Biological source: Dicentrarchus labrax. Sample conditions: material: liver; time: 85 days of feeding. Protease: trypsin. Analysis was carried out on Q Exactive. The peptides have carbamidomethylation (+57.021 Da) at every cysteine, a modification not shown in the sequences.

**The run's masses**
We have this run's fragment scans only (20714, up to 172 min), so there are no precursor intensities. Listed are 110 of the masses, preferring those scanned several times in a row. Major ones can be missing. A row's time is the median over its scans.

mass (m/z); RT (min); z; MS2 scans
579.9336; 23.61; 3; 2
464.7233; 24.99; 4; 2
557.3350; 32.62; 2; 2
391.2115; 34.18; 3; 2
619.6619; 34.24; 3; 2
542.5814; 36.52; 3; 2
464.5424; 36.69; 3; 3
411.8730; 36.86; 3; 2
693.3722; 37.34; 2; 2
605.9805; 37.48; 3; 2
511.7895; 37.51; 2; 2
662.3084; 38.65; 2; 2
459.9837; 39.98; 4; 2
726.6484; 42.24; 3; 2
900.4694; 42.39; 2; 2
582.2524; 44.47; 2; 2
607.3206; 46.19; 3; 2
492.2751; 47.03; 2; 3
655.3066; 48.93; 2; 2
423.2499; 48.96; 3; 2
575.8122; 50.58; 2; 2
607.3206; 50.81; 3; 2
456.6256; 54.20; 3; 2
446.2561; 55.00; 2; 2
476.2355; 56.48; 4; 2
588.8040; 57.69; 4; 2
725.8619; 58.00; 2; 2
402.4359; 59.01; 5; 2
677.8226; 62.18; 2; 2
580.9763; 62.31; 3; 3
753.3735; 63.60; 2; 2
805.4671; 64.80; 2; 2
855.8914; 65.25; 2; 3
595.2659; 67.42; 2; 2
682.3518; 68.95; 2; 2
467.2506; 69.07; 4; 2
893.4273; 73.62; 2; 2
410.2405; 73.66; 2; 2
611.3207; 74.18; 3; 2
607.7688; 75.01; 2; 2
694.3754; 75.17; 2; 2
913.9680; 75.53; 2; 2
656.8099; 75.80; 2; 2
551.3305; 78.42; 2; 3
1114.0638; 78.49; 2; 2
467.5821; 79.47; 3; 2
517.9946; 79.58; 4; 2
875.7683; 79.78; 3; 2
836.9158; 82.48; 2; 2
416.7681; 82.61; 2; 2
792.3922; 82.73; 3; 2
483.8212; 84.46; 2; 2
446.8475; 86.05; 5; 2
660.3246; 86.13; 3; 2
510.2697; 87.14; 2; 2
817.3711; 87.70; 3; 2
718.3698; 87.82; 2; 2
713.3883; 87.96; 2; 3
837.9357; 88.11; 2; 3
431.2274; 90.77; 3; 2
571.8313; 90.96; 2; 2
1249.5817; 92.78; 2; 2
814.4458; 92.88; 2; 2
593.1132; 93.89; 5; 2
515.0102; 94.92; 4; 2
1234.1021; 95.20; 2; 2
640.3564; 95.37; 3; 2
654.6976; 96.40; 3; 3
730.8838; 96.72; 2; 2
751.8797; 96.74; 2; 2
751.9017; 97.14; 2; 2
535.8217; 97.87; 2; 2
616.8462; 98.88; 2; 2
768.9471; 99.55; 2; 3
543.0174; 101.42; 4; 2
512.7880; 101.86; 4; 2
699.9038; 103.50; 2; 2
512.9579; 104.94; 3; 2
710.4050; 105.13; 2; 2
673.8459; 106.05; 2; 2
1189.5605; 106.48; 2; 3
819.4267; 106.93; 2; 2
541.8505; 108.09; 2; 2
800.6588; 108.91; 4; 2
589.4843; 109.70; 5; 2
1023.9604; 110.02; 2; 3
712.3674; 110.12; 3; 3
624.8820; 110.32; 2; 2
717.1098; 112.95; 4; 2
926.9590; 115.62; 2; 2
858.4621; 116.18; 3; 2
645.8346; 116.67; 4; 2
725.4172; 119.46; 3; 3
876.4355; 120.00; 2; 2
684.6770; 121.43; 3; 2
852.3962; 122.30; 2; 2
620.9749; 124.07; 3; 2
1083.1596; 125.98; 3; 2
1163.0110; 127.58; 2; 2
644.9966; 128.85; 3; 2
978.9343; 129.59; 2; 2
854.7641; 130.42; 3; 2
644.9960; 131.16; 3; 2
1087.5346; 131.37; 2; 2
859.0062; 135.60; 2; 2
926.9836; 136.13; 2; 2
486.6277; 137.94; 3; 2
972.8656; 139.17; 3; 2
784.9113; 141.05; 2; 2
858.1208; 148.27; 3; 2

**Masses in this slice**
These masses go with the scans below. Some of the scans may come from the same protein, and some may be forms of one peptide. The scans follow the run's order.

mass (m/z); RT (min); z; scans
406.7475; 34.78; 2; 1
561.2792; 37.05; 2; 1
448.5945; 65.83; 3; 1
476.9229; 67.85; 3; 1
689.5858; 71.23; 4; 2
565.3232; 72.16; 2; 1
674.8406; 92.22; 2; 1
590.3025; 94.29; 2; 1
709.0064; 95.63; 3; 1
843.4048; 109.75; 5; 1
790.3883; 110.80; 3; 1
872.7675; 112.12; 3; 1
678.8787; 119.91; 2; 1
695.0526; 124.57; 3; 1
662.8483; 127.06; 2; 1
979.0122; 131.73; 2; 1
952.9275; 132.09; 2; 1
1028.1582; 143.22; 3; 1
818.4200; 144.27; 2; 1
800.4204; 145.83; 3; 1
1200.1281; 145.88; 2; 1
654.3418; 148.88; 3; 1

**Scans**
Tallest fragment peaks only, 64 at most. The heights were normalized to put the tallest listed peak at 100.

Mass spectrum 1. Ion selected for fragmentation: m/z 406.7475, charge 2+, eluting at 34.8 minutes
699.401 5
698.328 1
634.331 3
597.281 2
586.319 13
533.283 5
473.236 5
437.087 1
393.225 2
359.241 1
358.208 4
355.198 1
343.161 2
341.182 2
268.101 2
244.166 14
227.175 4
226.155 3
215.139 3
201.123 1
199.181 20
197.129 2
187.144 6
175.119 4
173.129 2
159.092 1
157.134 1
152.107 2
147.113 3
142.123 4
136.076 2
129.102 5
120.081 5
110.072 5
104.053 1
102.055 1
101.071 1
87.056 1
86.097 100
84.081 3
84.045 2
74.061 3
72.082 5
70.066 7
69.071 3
ID: ILDLNPK
Certainty: strong
Source protein: Protein-glutamine gamma-glutamyltransferase 2 (tgm8, A0A8C4EW73)
Fragment matches: [(70.066, "immonium P"), (84.081, "immonium K-NH3"), (86.097, "immonium L/I"), (87.056, "immonium N"), (129.102, "y(1)-H2O"), (147.113, "y(1)"), (199.181, "a(2)"), (226.155, "y(2)-H2O"), (227.175, "b(2)"), (244.166, "y(2)"), (341.182, "y(3)-NH3"), (343.161, "int(DLN)"), (358.208, "y(3)"), (586.319, "y(5)"), (699.401, "y(6)")]

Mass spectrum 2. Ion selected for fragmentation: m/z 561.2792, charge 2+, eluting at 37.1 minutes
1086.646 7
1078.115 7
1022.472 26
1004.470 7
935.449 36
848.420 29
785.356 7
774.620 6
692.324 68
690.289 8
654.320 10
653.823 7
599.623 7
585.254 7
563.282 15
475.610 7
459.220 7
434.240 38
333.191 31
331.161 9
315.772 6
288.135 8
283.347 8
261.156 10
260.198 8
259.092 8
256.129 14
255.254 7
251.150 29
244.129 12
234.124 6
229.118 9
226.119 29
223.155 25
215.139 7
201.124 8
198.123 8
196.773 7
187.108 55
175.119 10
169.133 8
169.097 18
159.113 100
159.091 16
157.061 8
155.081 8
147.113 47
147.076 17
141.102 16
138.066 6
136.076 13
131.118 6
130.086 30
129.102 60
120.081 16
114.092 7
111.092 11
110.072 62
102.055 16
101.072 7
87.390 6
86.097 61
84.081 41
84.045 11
ID: VSSGVEETWK
Certainty: very strong
Source protein: NADH-ubiquinone oxidoreductase 75 kDa subunit, mitochondrial (A0A8C4ES99)
Fragment matches: [(84.045, "immonium E-H2O"), (84.081, "immonium K-NH3"), (102.055, "immonium E"), (129.102, "y(1)-H2O"), (130.086, "y(1)-NH3"), (147.113, "y(1)"), (159.091, "immonium W"), (159.113, "a(2)"), (169.097, "b(2)-H2O"), (187.108, "b(2)"), (201.124, "int(VE-CO)"), (226.119, "int(SGV-H2O)"), (229.118, "int(VE)"), (244.129, "int(SGV)"), (256.129, "b(3)-H2O"), (259.092, "int(EE)"), (288.135, "int(TW)"), (331.161, "b(4)"), (333.191, "y(2)"), (434.240, "y(3)"), (459.220, "y(8)-H2O^2"), (563.282, "y(4)"), (692.324, "y(5)"), (848.420, "y(7)"), (935.449, "y(8)"), (1004.470, "y(9)-H2O"), (1022.472, "y(9)")]

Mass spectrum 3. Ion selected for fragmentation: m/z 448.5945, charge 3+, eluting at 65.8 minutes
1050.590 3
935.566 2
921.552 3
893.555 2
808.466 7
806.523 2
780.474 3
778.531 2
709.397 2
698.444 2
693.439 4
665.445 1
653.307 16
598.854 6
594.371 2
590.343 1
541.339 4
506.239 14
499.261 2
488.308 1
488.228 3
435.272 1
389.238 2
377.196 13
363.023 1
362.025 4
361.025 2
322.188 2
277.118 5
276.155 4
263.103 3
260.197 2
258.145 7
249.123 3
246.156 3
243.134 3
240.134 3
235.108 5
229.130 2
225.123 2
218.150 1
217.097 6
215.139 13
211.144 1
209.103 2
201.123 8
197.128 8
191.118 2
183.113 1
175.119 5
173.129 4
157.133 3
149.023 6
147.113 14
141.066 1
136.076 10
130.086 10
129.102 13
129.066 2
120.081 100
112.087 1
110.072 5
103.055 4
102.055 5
ID: FDNLRPLVIEK
Certainty: very strong
Source protein: Coatomer subunit beta (copb1, A0A8C4H7M8)
Fragment matches: [(102.055, "immonium E"), (112.087, "immonium R-NH3"), (120.081, "immonium F"), (129.102, "y(1)-H2O"), (130.086, "y(1)-NH3"), (147.113, "y(1)"), (211.144, "int(PL)"), (215.139, "int(IE-CO)"), (225.123, "int(IE-H2O)"), (235.108, "a(2)"), (243.134, "int(IE)"), (258.145, "y(2)-H2O"), (263.103, "b(2)"), (276.155, "y(2)"), (389.238, "y(3)"), (488.308, "y(4)"), (499.261, "int(DNLR)"), (541.339, "y(9)^2"), (590.343, "y(10)-NH3^2"), (598.854, "y(10)^2"), (698.444, "y(6)")]

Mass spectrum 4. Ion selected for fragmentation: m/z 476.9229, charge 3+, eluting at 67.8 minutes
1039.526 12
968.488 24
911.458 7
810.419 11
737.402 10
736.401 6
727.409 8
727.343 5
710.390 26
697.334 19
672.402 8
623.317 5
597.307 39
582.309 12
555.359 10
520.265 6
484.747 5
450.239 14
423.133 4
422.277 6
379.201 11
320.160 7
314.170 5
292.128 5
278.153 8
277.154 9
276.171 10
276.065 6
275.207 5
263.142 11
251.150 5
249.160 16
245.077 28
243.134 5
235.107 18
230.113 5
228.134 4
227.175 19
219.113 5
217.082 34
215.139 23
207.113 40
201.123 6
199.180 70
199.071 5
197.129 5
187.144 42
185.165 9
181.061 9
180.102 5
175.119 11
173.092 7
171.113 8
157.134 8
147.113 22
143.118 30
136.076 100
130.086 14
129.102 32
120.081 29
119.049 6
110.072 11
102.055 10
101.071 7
ID: LLYAGTIDCFKK
Certainty: very strong
Source protein: Mitochondrial carnitine/acylcarnitine carrier protein (A0A8C4ERX5)
Fragment matches: [(120.081, "immonium F"), (129.102, "y(1)-H2O"), (130.086, "y(1)-NH3"), (136.076, "immonium Y"), (147.113, "y(1)"), (199.180, "a(2)"), (227.175, "b(2)"), (230.113, "int(AGT)"), (275.207, "y(2)"), (292.128, "int(YAG)"), (422.277, "y(3)"), (423.133, "int(DCF)"), (484.747, "y(8)^2"), (520.265, "y(9)^2"), (582.309, "y(4)"), (697.334, "y(5)"), (810.419, "y(6)"), (911.458, "y(7)"), (968.488, "y(8)"), (1039.526, "y(9)")]

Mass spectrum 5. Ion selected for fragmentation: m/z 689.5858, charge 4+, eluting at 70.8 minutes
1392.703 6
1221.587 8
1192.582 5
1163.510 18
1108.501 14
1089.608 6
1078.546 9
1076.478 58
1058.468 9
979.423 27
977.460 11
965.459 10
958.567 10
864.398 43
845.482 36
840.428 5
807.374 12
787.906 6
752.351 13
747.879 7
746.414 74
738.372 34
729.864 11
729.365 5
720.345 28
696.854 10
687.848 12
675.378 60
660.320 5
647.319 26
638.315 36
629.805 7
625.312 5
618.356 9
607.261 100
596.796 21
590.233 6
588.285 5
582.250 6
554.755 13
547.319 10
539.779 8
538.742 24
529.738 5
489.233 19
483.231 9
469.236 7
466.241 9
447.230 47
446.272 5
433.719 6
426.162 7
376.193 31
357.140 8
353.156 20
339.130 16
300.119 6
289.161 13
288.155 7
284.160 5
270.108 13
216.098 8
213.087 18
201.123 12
ID: TNHIGHTGFLNTVTVSPDGSLCASGGR
Certainty: very strong
Source protein: Small ribosomal subunit protein RACK1 (rack1, A0A8P4K825)
Fragment matches: [(201.123, "int(TV)"), (213.087, "int(PD)"), (216.098, "b(2)"), (270.108, "int(PDG)"), (284.160, "int(VSP)"), (288.155, "int(TVS)"), (289.161, "y(3)"), (300.119, "int(SPD)"), (353.156, "b(3)"), (357.140, "int(SPDG)"), (376.193, "y(4)"), (447.230, "y(5)"), (466.241, "b(4)"), (483.231, "b(9)^2"), (529.738, "y(11)-H2O^2"), (538.742, "y(11)^2"), (539.779, "b(10)^2"), (588.285, "b(11)-NH3^2"), (590.233, "y(6)-NH3"), (596.796, "b(11)^2"), (607.261, "y(6)"), (638.315, "b(12)-H2O^2"), (647.319, "b(12)^2"), (660.320, "b(6)"), (687.848, "b(13)-H2O^2"), (696.854, "b(13)^2"), (720.345, "y(7)"), (738.372, "b(14)-H2O^2"), (787.906, "b(15)-H2O^2"), (807.374, "y(8)"), (840.428, "b(16)^2"), (864.398, "y(9)"), (965.459, "b(9)"), (979.423, "y(10)"), (1058.468, "y(11)-H2O"), (1076.478, "y(11)"), (1078.546, "b(10)"), (1163.510, "y(12)"), (1192.582, "b(11)"), (1392.703, "b(13)")]
Another precursor seems to contribute: VAMANHQPQMLVAGATSIAR (3+, m/z 689.36): y(4) 446.272, y(5) 547.319, y(6) 618.356, y(7) 675.378, y(8) 746.414, b(7) 752.351, y(9) 845.482, y(10) 958.567, b(9) 977.460, y(11) 1089.608, b(10) 1108.501, b(11) 1221.587

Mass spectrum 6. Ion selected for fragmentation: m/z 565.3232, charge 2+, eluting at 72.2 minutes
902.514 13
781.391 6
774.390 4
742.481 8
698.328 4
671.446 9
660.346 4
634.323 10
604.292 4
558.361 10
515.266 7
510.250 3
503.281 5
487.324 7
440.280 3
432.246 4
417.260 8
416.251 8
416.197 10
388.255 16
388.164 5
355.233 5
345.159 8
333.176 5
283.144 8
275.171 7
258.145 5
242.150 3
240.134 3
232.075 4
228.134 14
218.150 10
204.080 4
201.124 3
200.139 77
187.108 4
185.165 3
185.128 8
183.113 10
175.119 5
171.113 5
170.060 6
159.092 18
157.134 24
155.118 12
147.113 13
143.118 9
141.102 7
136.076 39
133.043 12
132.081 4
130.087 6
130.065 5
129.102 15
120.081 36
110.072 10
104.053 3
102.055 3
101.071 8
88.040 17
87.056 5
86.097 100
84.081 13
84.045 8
ID: NICALAVIQK
Certainty: very strong
Source protein: WD repeat domain, phosphoinositide interacting 2 (A0A8C4DX31)
Fragment matches: [(84.045, "immonium Q-NH3"), (84.081, "immonium K-NH3"), (86.097, "immonium L/I"), (87.056, "a(1)"), (101.071, "immonium Q"), (129.102, "y(1)-H2O"), (130.087, "y(1)-NH3"), (133.043, "immonium C(cam)"), (143.118, "int(AV-CO)"), (147.113, "y(1)"), (157.134, "int(AL-CO)"), (171.113, "int(AV)"), (185.128, "int(AL)"), (200.139, "a(2)"), (204.080, "int(CA-CO)"), (228.134, "b(2)"), (232.075, "int(CA)"), (242.150, "int(IQ)"), (258.145, "y(2)-NH3"), (275.171, "y(2)"), (345.159, "int(ICA)"), (355.233, "int(ALAV)"), (388.164, "b(3)"), (388.255, "y(3)"), (416.197, "int(CALA)"), (487.324, "y(4)"), (558.361, "y(5)"), (671.446, "y(6)"), (742.481, "y(7)"), (902.514, "y(8)")]

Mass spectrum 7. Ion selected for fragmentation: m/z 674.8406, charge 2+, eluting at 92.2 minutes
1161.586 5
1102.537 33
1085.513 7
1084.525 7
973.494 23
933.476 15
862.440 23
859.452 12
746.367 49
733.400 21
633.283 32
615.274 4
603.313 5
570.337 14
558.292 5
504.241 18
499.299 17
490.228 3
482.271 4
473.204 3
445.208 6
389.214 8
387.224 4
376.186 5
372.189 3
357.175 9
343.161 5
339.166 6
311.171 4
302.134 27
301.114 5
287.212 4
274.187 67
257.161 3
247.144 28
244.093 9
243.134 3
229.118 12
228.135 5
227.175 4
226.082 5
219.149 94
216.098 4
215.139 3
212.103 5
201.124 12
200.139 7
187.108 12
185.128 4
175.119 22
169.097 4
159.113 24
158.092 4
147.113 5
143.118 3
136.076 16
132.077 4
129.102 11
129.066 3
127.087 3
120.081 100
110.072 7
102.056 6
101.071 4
ID: FVENLLEDDVR
Certainty: very strong
Source protein: Protein farnesyltransferase/geranylgeranyltransferase type-1 subunit alpha (fnta, A0A8C4GJV0)
Fragment matches: [(102.056, "immonium E"), (120.081, "immonium F"), (158.092, "y(1)-NH3"), (175.119, "y(1)"), (200.139, "int(NL-CO)"), (201.124, "int(VE-CO)"), (215.139, "int(LE-CO)"), (216.098, "int(EN-CO)"), (219.149, "a(2)"), (226.082, "int(EN-H2O)"), (227.175, "int(LL)"), (228.135, "int(NL)"), (229.118, "int(VE)"), (243.134, "int(LE)"), (244.093, "int(EN)"), (247.144, "b(2)"), (257.161, "y(2)-NH3"), (274.187, "y(2)"), (339.166, "int(ENL-H2O)"), (343.161, "int(VEN)"), (357.175, "int(ENL)"), (372.189, "y(3)-NH3"), (376.186, "b(3)"), (389.214, "y(3)"), (473.204, "b(4)-NH3"), (490.228, "b(4)"), (504.241, "y(4)"), (603.313, "b(5)"), (615.274, "y(5)-H2O"), (633.283, "y(5)"), (746.367, "y(6)"), (859.452, "y(7)"), (973.494, "y(8)"), (1084.525, "y(9)-H2O"), (1085.513, "y(9)-NH3"), (1102.537, "y(9)")]

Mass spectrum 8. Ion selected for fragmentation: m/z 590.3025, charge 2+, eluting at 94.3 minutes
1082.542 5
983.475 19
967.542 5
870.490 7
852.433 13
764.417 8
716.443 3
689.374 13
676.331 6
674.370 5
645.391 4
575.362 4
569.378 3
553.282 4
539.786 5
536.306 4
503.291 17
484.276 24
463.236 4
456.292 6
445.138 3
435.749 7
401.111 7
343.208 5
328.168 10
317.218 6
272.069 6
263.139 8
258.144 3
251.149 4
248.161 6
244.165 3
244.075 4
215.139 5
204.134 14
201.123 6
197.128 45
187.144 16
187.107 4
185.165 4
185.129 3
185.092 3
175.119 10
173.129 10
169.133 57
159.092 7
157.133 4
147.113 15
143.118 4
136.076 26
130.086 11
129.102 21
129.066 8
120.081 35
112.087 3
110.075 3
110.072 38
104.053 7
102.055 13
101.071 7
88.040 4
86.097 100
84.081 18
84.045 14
ID: PVMYWGTLGR
Certainty: very strong
Source protein: unspecific monooxygenase (LOC127355583, A0A8C4GZF9)
Fragment matches: [(86.097, "immonium L/I"), (104.053, "immonium M"), (112.087, "immonium R-NH3"), (136.076, "immonium Y"), (159.092, "immonium W"), (169.133, "a(2)"), (175.119, "y(1)"), (187.144, "int(TL-CO)"), (197.128, "b(2)"), (215.139, "int(TL)"), (328.168, "b(3)"), (503.291, "y(5)"), (689.374, "y(6)"), (852.433, "y(7)"), (983.475, "y(8)"), (1082.542, "y(9)")]

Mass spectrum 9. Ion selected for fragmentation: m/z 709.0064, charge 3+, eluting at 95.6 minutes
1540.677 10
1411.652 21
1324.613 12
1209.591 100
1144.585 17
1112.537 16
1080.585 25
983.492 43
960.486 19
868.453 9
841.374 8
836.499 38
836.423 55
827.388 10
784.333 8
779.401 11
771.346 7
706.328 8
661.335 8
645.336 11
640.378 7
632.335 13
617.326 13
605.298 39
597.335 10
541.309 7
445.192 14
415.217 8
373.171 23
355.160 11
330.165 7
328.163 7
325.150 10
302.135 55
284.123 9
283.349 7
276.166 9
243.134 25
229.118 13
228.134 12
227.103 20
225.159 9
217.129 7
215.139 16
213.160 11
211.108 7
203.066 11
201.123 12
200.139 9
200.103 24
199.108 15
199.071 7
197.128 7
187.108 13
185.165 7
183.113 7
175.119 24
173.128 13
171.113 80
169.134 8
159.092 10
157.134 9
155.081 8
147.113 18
ID: AVSDVLESDPEFGFEEAKR
Certainty: very strong
Source protein: 4'-phosphopantetheine phosphatase (pank4, A0A8C4IEZ1)
Fragment matches: [(171.113, "b(2)"), (175.119, "y(1)"), (185.165, "int(VL-CO)"), (187.108, "int(VS)"), (199.108, "int(PE-CO)"), (200.139, "int(AK)"), (203.066, "int(SD)"), (213.160, "int(VL)"), (215.139, "int(LE-CO)"), (227.103, "int(PE)"), (243.134, "int(LE)"), (284.123, "int(VSD-H2O)"), (302.135, "int(VSD)"), (330.165, "int(LES)"), (355.160, "b(4)-H2O"), (373.171, "b(4)"), (415.217, "int(SDVL)"), (445.192, "int(LESD)"), (605.298, "y(10)^2"), (632.335, "y(5)"), (706.328, "y(12)^2"), (779.401, "y(6)"), (827.388, "y(14)^2"), (836.423, "y(7)"), (983.492, "y(8)"), (1112.537, "y(9)"), (1209.591, "y(10)"), (1324.613, "y(11)"), (1411.652, "y(12)"), (1540.677, "y(13)")]

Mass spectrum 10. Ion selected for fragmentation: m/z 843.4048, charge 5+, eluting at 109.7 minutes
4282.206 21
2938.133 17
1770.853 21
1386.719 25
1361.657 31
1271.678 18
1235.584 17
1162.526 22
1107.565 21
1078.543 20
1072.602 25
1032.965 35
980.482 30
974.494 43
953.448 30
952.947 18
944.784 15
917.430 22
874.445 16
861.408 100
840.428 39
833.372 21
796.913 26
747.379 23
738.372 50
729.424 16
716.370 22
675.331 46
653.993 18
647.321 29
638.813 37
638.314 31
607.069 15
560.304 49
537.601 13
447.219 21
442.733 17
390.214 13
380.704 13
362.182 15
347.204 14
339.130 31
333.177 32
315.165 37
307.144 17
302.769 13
Compared with scan 5, this peptide measures about 1457.67 Da heavier. Recurring here: that scan's b(10), b(12)^2 and b(16)^2.
ID: TNHIGHTGFLNTVTVSPDGSLCASGGRDGQAMLWDLNEGK
Certainty: strong
Source protein: Small ribosomal subunit protein RACK1 (rack1, A0A8P4K825)
Fragment matches: [(315.165, "y(3)-H2O"), (333.177, "y(3)"), (447.219, "y(4)"), (560.304, "y(5)"), (638.314, "b(12)-H2O^2"), (638.813, "b(12)-NH3^2"), (647.321, "b(12)^2"), (675.331, "y(6)"), (738.372, "b(14)-H2O^2"), (747.379, "b(14)^2"), (796.913, "b(15)^2"), (840.428, "b(16)^2"), (861.408, "y(7)"), (917.430, "y(17)^2"), (952.947, "y(18)^2"), (953.448, "y(18)^2 M+1"), (974.494, "y(8)"), (1032.965, "y(19)^2"), (1078.543, "b(10)"), (1361.657, "y(12)")]

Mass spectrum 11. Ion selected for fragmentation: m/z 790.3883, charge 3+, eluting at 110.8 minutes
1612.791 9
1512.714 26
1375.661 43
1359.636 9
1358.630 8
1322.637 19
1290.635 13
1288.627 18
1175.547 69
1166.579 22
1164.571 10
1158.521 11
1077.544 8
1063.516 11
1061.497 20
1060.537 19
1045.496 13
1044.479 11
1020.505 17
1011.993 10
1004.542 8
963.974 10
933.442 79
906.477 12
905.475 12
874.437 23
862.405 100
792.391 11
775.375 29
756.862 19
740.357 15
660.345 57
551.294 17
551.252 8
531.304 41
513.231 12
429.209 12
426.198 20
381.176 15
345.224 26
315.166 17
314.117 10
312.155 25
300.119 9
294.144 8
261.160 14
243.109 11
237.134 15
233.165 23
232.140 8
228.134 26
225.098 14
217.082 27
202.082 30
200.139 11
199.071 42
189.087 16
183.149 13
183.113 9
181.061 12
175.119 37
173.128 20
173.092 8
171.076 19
ID: ESLNSNIVHSINQASDEWGIR
Certainty: very strong
Source protein: Stomatin-like protein 2, mitochondrial (A0A8C4HAL1)
Fragment matches: [(175.119, "y(1)"), (189.087, "a(2)"), (199.071, "b(2)-H2O"), (200.139, "int(LN-CO)"), (202.082, "int(NS)"), (217.082, "b(2)"), (225.098, "int(HS)"), (228.134, "int(LN)"), (237.134, "int(VH)"), (243.109, "int(NQ)"), (312.155, "b(3)-H2O"), (315.166, "int(SLN)"), (345.224, "y(3)"), (426.198, "b(4)-H2O"), (429.209, "int(LNSN)"), (513.231, "b(5)-H2O"), (531.304, "y(4)"), (660.345, "y(5)"), (740.357, "b(7)-H2O"), (756.862, "y(13)^2"), (775.375, "y(6)"), (862.405, "y(7)"), (933.442, "y(8)"), (1011.993, "y(18)-NH3^2"), (1020.505, "y(18)^2"), (1044.479, "y(9)-NH3"), (1061.497, "y(9)"), (1063.516, "b(10)-H2O"), (1158.521, "y(10)-NH3"), (1175.547, "y(10)"), (1288.627, "y(11)"), (1290.635, "b(12)-H2O"), (1358.630, "y(12)-NH3"), (1359.636, "y(12)-NH3 M+1"), (1375.661, "y(12)"), (1512.714, "y(13)")]

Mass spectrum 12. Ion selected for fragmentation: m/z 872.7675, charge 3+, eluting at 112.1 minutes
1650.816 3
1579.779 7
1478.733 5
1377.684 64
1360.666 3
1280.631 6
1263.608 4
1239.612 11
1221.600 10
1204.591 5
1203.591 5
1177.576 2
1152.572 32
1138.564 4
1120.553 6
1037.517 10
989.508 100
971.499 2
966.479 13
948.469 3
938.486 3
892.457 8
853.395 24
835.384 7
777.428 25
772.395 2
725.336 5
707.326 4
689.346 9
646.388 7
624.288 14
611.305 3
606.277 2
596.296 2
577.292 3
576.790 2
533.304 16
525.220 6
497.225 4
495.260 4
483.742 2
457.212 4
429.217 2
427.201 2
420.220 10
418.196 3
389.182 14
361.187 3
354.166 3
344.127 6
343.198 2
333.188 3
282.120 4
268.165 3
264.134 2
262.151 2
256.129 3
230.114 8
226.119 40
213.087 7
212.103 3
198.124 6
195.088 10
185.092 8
ID: GHSGWVTQIATTPQYPDMILSASR
Certainty: very strong
Source protein: Small ribosomal subunit protein RACK1 (rack1, A0A8P4K825)
Fragment matches: [(185.092, "int(PD-CO)"), (195.088, "b(2)"), (198.124, "int(PQ-CO)"), (212.103, "int(TQ-H2O)"), (213.087, "int(PD)"), (226.119, "int(PQ)"), (230.114, "int(TQ)"), (262.151, "y(2)"), (282.120, "b(3)"), (333.188, "y(3)"), (343.198, "int(TQI)"), (344.127, "int(PDM)"), (354.166, "b(7)-H2O^2"), (389.182, "int(PQY)"), (418.196, "b(8)-H2O^2"), (420.220, "y(4)"), (427.201, "b(8)^2"), (457.212, "int(PDMI)"), (483.742, "b(9)^2"), (495.260, "y(9)^2"), (497.225, "a(5)"), (525.220, "b(5)"), (533.304, "y(5)"), (576.790, "y(10)^2"), (577.292, "y(10)^2 M+1"), (596.296, "a(6)"), (606.277, "b(6)-H2O"), (611.305, "b(12)-H2O^2"), (624.288, "b(6)"), (646.388, "y(6)"), (689.346, "y(12)^2"), (707.326, "b(7)-H2O"), (725.336, "b(7)"), (777.428, "y(7)"), (835.384, "b(8)-H2O"), (853.395, "b(8)"), (892.457, "y(8)"), (938.486, "a(9)"), (948.469, "b(9)-H2O"), (966.479, "b(9)"), (971.499, "y(9)-H2O"), (989.508, "y(9)"), (1037.517, "b(10)"), (1120.553, "b(11)-H2O"), (1138.564, "b(11)"), (1152.572, "y(10)"), (1221.600, "b(23)^2"), (1239.612, "b(12)"), (1263.608, "y(11)-NH3"), (1280.631, "y(11)"), (1360.666, "y(12)-NH3"), (1377.684, "y(12)"), (1478.733, "y(13)"), (1579.779, "y(14)"), (1650.816, "y(15)")]

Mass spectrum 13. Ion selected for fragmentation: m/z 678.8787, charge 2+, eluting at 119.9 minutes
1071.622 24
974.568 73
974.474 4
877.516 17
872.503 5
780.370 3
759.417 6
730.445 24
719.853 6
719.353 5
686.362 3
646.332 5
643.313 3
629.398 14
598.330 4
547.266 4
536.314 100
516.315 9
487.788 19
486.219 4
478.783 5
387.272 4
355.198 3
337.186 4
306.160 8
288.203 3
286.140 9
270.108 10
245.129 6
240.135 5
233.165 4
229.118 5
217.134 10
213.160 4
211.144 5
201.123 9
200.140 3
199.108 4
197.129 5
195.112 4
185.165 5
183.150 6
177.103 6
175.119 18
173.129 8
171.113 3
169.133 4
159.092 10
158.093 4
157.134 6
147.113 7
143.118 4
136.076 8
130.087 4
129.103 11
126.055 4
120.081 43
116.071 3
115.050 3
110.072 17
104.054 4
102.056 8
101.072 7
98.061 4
ID: GDLPPFTIEVIR
Certainty: very strong
Source protein: Acyl carrier protein (ndufab1b, A0A8C4DFQ6)
Fragment matches: [(102.056, "immonium E"), (120.081, "immonium F"), (158.093, "y(1)-NH3"), (175.119, "y(1)"), (183.150, "int(LP-CO)"), (185.165, "int(VI-CO)"), (195.112, "int(PP)"), (201.123, "int(DL-CO)"), (211.144, "int(LP)"), (213.160, "int(VI)"), (217.134, "int(PF-CO)"), (229.118, "int(DL)"), (245.129, "int(PF)"), (286.140, "b(3)"), (288.203, "y(2)"), (387.272, "y(3)"), (478.783, "y(8)-H2O^2"), (487.788, "y(8)^2"), (516.315, "y(4)"), (536.314, "y(9)^2"), (629.398, "y(5)"), (730.445, "y(6)"), (877.516, "y(7)"), (974.568, "y(8)"), (1071.622, "y(9)")]

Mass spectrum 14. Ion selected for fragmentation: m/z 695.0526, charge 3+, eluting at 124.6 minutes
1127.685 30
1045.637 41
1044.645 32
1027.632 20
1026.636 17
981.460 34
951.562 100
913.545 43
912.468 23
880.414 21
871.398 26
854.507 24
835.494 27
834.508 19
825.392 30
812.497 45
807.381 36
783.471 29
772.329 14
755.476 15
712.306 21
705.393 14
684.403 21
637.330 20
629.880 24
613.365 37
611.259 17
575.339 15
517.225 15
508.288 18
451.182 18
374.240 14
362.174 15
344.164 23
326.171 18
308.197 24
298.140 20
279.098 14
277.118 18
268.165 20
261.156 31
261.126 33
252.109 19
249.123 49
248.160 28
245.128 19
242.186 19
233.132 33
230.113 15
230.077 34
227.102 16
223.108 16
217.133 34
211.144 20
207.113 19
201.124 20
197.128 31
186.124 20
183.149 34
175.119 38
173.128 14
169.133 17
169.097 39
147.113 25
ID: NHMDITIPPLPAVAPEVLR
Certainty: very strong
Source protein: Family with sequence similarity 120 member A (LOC127371824, A0A8C4P0L3)
Fragment matches: [(175.119, "y(1)"), (252.109, "b(2)"), (268.165, "int(PAV)"), (298.140, "int(APE)"), (308.197, "int(IPP)"), (326.171, "int(PEV)"), (611.259, "b(5)"), (613.365, "y(5)"), (629.880, "y(12)^2"), (684.403, "y(6)"), (712.306, "b(6)"), (783.471, "y(7)"), (807.381, "b(7)-H2O"), (825.392, "b(7)"), (854.507, "y(8)"), (951.562, "y(9)")]

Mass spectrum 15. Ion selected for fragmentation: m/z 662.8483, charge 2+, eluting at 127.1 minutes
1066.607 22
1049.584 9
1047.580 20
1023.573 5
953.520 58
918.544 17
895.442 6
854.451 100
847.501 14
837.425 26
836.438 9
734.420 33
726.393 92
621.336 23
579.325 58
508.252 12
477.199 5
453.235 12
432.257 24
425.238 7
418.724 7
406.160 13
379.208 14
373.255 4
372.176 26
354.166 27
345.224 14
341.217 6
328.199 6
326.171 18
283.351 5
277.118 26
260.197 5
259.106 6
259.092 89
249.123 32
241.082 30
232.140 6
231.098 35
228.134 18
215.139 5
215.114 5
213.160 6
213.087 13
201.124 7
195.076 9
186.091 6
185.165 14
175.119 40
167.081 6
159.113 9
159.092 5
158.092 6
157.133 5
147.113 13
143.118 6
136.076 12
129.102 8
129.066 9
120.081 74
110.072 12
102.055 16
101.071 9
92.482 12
ID: EEIVQFFSGLR
Certainty: very strong
Source protein: Heterogeneous nuclear ribonucleoprotein H3 (2H9) (A0A8C4ELJ3)
Fragment matches: [(101.071, "immonium Q"), (102.055, "a(1)"), (120.081, "immonium F"), (158.092, "y(1)-NH3"), (175.119, "y(1)"), (185.165, "int(IV-CO)"), (213.160, "int(IV)"), (228.134, "int(VQ)"), (231.098, "a(2)"), (241.082, "b(2)-H2O"), (259.092, "b(2)"), (328.199, "y(3)-NH3"), (341.217, "int(IVQ)"), (345.224, "y(3)"), (354.166, "b(3)-H2O"), (372.176, "b(3)"), (418.724, "y(7)-H2O^2"), (432.257, "y(4)"), (453.235, "b(4)-H2O"), (579.325, "y(5)"), (726.393, "y(6)"), (836.438, "y(7)-H2O"), (837.425, "y(7)-NH3"), (854.451, "y(7)"), (953.520, "y(8)"), (1049.584, "y(9)-NH3"), (1066.607, "y(9)")]

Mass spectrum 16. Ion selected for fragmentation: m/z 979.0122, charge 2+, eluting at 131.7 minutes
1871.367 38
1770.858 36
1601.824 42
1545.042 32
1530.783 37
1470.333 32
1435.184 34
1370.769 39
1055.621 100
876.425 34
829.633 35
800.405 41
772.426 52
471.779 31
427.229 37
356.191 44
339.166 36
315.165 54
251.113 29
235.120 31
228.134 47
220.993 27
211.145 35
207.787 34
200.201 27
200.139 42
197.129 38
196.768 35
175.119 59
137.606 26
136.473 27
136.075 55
ID: NLQACTDVGLIQEVLQR
Certainty: strong
Source protein: Neurobeachin (lrba, A0A8C4I0S3)
Fragment matches: [(175.119, "y(1)"), (200.139, "a(2)"), (228.134, "b(2)"), (339.166, "b(3)-NH3"), (356.191, "b(3)"), (427.229, "b(4)"), (772.426, "y(6)"), (1055.621, "y(9)"), (1370.769, "y(12)"), (1530.783, "y(13)"), (1601.824, "y(14)")]

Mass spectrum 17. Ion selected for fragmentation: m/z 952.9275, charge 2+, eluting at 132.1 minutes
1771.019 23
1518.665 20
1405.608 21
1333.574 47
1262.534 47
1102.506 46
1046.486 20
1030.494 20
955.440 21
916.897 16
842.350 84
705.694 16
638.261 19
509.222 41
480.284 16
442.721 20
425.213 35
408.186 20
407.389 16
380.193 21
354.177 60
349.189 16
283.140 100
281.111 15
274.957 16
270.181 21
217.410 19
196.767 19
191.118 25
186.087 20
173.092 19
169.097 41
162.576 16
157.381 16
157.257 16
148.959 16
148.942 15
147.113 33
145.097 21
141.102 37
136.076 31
ID: AFPANAACFLGFECAMK
Certainty: very strong
Source protein: Mitochondrial carnitine/acylcarnitine carrier protein (A0A8C4ERX5)
Fragment matches: [(147.113, "y(1)"), (191.118, "a(2)"), (283.140, "int(PAN)"), (349.189, "y(3)"), (354.177, "int(PANA)"), (425.213, "int(PANAA)"), (509.222, "y(4)"), (638.261, "y(5)"), (842.350, "y(7)"), (955.440, "y(8)"), (1046.486, "b(10)-NH3"), (1102.506, "y(9)"), (1262.534, "y(10)"), (1333.574, "y(11)"), (1518.665, "y(13)")]

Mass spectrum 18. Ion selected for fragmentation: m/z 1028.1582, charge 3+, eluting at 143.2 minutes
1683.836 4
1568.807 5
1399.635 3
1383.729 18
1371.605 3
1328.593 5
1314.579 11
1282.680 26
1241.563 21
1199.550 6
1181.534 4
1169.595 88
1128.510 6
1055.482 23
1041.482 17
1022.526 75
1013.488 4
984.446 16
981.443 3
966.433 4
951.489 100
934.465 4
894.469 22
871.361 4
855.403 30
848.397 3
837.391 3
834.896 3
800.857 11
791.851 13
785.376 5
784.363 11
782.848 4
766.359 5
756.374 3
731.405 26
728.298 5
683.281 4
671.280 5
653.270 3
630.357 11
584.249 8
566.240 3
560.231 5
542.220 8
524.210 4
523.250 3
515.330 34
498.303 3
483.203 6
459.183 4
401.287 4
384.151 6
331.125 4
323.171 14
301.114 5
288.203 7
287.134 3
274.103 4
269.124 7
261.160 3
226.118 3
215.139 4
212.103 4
ID: AEPPQCTSLAWSADGQTLFAGYTDNLIR
Certainty: very strong
Source protein: Small ribosomal subunit protein RACK1 (rack1, A0A8P4K825)
Fragment matches: [(215.139, "int(TL)"), (226.118, "int(PQ)"), (261.160, "int(LF)"), (269.124, "int(GQT-H2O)"), (274.103, "int(SAD)"), (287.134, "int(GQT)"), (288.203, "y(2)"), (301.114, "int(DGQ)"), (323.171, "int(PPQ)"), (331.125, "int(TDN)"), (401.287, "y(3)"), (483.203, "int(PPQC)"), (498.303, "y(4)-NH3"), (515.330, "y(4)"), (523.250, "b(5)"), (584.249, "int(PPQCT)"), (630.357, "y(5)"), (671.280, "int(PPQCTS)"), (683.281, "b(6)"), (731.405, "y(6)"), (871.361, "b(8)"), (894.469, "y(7)"), (934.465, "y(8)-NH3"), (951.489, "y(8)"), (966.433, "b(9)-H2O"), (984.446, "b(9)"), (1022.526, "y(9)"), (1055.482, "b(10)"), (1169.595, "y(10)"), (1241.563, "b(11)"), (1282.680, "y(11)"), (1328.593, "b(12)"), (1383.729, "y(12)"), (1399.635, "b(13)"), (1568.807, "y(14)"), (1683.836, "y(15)")]

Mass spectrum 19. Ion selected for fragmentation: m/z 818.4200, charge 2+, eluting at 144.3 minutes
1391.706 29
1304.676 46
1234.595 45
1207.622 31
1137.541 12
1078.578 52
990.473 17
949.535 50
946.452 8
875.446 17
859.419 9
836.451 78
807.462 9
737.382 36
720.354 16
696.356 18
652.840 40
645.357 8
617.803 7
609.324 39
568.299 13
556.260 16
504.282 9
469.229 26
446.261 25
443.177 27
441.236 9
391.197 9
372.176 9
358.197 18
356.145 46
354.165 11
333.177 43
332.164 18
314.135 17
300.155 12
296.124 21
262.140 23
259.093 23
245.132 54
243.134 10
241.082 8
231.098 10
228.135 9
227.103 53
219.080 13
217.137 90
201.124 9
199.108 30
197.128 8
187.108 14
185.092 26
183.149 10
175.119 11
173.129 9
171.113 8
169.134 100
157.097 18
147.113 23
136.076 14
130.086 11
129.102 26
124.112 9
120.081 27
ID: LMSPEEIVQYIADK
Certainty: very strong
Source protein: Acyl carrier protein (ndufab1b, A0A8C4DFQ6)
Fragment matches: [(129.102, "y(1)-H2O"), (130.086, "y(1)-NH3"), (136.076, "immonium Y"), (147.113, "y(1)"), (157.097, "int(SP-CO)"), (185.092, "int(SP)"), (199.108, "int(PE-CO)"), (217.137, "a(2)"), (219.080, "int(MS)"), (227.103, "int(PE)"), (228.135, "int(VQ)"), (231.098, "int(EE-CO)"), (241.082, "int(EE-H2O)"), (243.134, "int(EI)"), (245.132, "b(2)"), (259.093, "int(EE)"), (262.140, "y(2)"), (296.124, "int(SPE-H2O)"), (300.155, "int(IAD)"), (314.135, "int(SPE)"), (332.164, "b(3)"), (333.177, "y(3)"), (354.165, "int(EEI-H2O)"), (356.145, "int(PEE)"), (372.176, "int(EEI)"), (391.197, "int(VQY)"), (443.177, "int(SPEE)"), (446.261, "y(4)"), (469.229, "int(PEEI)"), (504.282, "int(IVQY)"), (568.299, "int(PEEIV)"), (609.324, "y(5)"), (652.840, "y(11)^2"), (696.356, "y(12)^2"), (720.354, "y(6)-NH3"), (737.382, "y(6)"), (836.451, "y(7)"), (949.535, "y(8)"), (1078.578, "y(9)"), (1207.622, "y(10)"), (1304.676, "y(11)"), (1391.706, "y(12)")]

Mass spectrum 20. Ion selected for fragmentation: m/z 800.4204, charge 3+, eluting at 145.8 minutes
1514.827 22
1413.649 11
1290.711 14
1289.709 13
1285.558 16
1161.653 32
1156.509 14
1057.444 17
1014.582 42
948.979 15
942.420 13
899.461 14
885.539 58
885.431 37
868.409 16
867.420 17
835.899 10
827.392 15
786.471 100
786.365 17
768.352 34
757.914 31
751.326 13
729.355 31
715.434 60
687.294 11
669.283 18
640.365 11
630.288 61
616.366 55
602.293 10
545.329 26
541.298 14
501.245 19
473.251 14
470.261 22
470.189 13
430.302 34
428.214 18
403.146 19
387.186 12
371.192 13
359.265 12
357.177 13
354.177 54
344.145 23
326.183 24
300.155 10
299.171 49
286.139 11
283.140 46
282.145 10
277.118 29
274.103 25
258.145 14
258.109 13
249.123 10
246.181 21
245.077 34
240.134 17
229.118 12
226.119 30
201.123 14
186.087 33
ID: NAIEDGSVVPGAGAFEVAVADALVK
Certainty: very strong
Source protein: T-complex protein 1 subunit zeta (cct6a, A0A8C4IQT0)
Fragment matches: [(186.087, "b(2)"), (201.123, "int(EV-CO)"), (226.119, "int(PGA)"), (229.118, "int(EV)"), (245.077, "int(ED)"), (246.181, "y(2)"), (249.123, "int(FE-CO)"), (258.109, "int(ADA)"), (277.118, "int(FE)"), (282.145, "b(3)-NH3"), (283.140, "int(PGAG)"), (286.139, "int(VAD)"), (299.171, "b(3)"), (300.155, "int(EVA)"), (354.177, "int(PGAGA)"), (357.177, "int(AVAD)"), (359.265, "y(3)"), (371.192, "int(ADAL)"), (428.214, "b(4)"), (430.302, "y(4)"), (501.245, "int(PGAGAF)"), (545.329, "y(5)"), (616.366, "y(6)"), (669.283, "b(7)-H2O"), (687.294, "b(7)"), (715.434, "y(7)"), (757.914, "y(16)^2"), (768.352, "b(8)-H2O"), (786.365, "b(8)"), (786.471, "y(8)"), (867.420, "b(9)-H2O"), (868.409, "b(9)-NH3"), (885.431, "b(9)"), (885.539, "y(9)"), (1014.582, "y(10)"), (1161.653, "y(11)"), (1289.709, "y(13)"), (1290.711, "y(13) M+1"), (1514.827, "y(16)")]
Another precursor seems to contribute: SADEVLISGIKEVDDFFEQEK (3+, m/z 800.06): b(3) 274.103, b(4) 403.146, y(6) 827.392, y(7) 942.420, y(8) 1057.444, y(9) 1156.509, y(10) 1285.558, y(11) 1413.649

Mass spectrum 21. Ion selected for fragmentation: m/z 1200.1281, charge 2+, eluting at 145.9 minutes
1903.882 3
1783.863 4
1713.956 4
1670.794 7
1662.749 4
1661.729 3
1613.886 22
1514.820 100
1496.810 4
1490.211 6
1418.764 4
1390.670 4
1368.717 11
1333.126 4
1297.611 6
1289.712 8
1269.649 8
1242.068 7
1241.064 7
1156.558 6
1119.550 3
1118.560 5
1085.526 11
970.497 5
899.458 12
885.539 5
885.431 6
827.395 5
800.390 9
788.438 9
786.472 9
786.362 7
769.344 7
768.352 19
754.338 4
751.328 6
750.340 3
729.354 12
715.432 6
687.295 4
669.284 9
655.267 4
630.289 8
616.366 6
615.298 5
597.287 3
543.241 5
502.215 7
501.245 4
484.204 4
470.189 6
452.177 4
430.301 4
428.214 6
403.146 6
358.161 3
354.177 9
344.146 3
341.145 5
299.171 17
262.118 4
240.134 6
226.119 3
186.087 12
Same neutral mass as scan 20, at another charge and at about the same time. Shared peaks include that scan's b(9), y(4), y(6), y(7), y(8), y(9), y(13) and y(16).
ID: NAIEDGSVVPGAGAFEVAVADALVK
Certainty: very strong
Source protein: T-complex protein 1 subunit zeta (cct6a, A0A8C4IQT0)
Fragment matches: [(186.087, "b(2)"), (226.119, "int(PGA)"), (299.171, "b(3)"), (354.177, "int(PGAGA)"), (358.161, "int(IED)"), (428.214, "b(4)"), (430.301, "y(4)"), (501.245, "int(PGAGAF)"), (543.241, "b(5)"), (616.366, "y(6)"), (669.284, "b(7)-H2O"), (687.295, "b(7)"), (715.432, "y(7)"), (768.352, "b(8)-H2O"), (786.362, "b(8)"), (786.472, "y(8)"), (885.431, "b(9)"), (885.539, "y(9)"), (1289.712, "y(13)"), (1496.810, "y(16)-H2O"), (1514.820, "y(16)"), (1613.886, "y(17)")]

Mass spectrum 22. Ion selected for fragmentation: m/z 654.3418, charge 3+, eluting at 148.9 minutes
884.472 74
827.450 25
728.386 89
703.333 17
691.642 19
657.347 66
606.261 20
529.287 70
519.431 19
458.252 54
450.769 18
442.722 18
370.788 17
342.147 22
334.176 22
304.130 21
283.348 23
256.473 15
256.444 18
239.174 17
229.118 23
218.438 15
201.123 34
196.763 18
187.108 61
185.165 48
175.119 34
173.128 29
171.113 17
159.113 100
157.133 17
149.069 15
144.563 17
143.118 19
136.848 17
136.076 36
ID: SVFSSILDDLGVAQAPWR
Certainty: very strong
Source protein: Carbamoyl-phosphate synthase [ammonia], mitochondrial (cps1, A0A8C4GJF9)
Fragment matches: [(143.118, "int(LG-CO)"), (159.113, "a(2)"), (171.113, "int(LG)"), (173.128, "int(SI-CO)"), (175.119, "y(1)"), (187.108, "b(2)"), (201.123, "int(SI)"), (229.118, "int(LD)"), (334.176, "b(3)"), (458.252, "y(3)"), (529.287, "y(4)"), (657.347, "y(5)"), (728.386, "y(6)"), (827.450, "y(7)"), (884.472, "y(8)")]

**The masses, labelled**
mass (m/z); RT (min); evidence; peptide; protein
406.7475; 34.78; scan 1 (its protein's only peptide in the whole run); ILDLNPK; tgm8 (rests on one peptide)
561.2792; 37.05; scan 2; VSSGVEETWK; NADH-ubiquinone oxidoreductase 75 kDa subunit, mitochondrial (A0A8C4ES99)
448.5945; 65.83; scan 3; FDNLRPLVIEK; copb1
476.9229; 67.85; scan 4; LLYAGTIDCFKK; Mitochondrial carnitine/acylcarnitine carrier protein (A0A8C4ERX5)
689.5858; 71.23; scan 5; TNHIGHTGFLNTVTVSPDGSLCASGGR; rack1
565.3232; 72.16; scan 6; NICALAVIQK; WD repeat domain, phosphoinositide interacting 2 (A0A8C4DX31)
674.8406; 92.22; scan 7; FVENLLEDDVR; fnta
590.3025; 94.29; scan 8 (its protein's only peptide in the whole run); PVMYWGTLGR; unspecific monooxygenase (A0A8C4GZF9) (rests on one peptide)
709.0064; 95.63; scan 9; AVSDVLESDPEFGFEEAKR; pank4
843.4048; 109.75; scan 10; TNHIGHTGFLNTVTVSPDGSLCASGGRDGQAMLWDLNEGK; rack1
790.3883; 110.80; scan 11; ESLNSNIVHSINQASDEWGIR; Stomatin-like protein 2, mitochondrial (A0A8C4HAL1)
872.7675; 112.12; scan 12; GHSGWVTQIATTPQYPDMILSASR; rack1
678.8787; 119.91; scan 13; GDLPPFTIEVIR; ndufab1b
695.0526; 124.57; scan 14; NHMDITIPPLPAVAPEVLR; Family with sequence similarity 120 member A (A0A8C4P0L3)
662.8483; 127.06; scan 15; EEIVQFFSGLR; Heterogeneous nuclear ribonucleoprotein H3 (2H9) (A0A8C4ELJ3)
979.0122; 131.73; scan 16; NLQACTDVGLIQEVLQR; lrba
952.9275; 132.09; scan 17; AFPANAACFLGFECAMK; Mitochondrial carnitine/acylcarnitine carrier protein (A0A8C4ERX5)
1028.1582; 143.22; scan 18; AEPPQCTSLAWSADGQTLFAGYTDNLIR; rack1
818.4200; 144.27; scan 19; LMSPEEIVQYIADK; ndufab1b
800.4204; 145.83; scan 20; NAIEDGSVVPGAGAFEVAVADALVK; cct6a
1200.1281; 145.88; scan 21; NAIEDGSVVPGAGAFEVAVADALVK; cct6a
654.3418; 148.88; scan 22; SVFSSILDDLGVAQAPWR; cps1

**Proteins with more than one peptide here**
- Scans 4 and 17: 2 peptides of Mitochondrial carnitine/acylcarnitine carrier protein (A0A8C4ERX5). These scans cover residues 119-130 and 345-361 of its 370 residues.
- Scans 5, 10, 12 and 18: 4 peptides of Small ribosomal subunit protein RACK1 (rack1, A0A8P4K825). These scans cover residues 80-103, 253-292 and 348-375 of its 384 residues.
- Scans 13 and 19: 2 peptides of Acyl carrier protein (ndufab1b, A0A8C4DFQ6). These scans cover residues 69-80 and 138-151 of its 156 residues.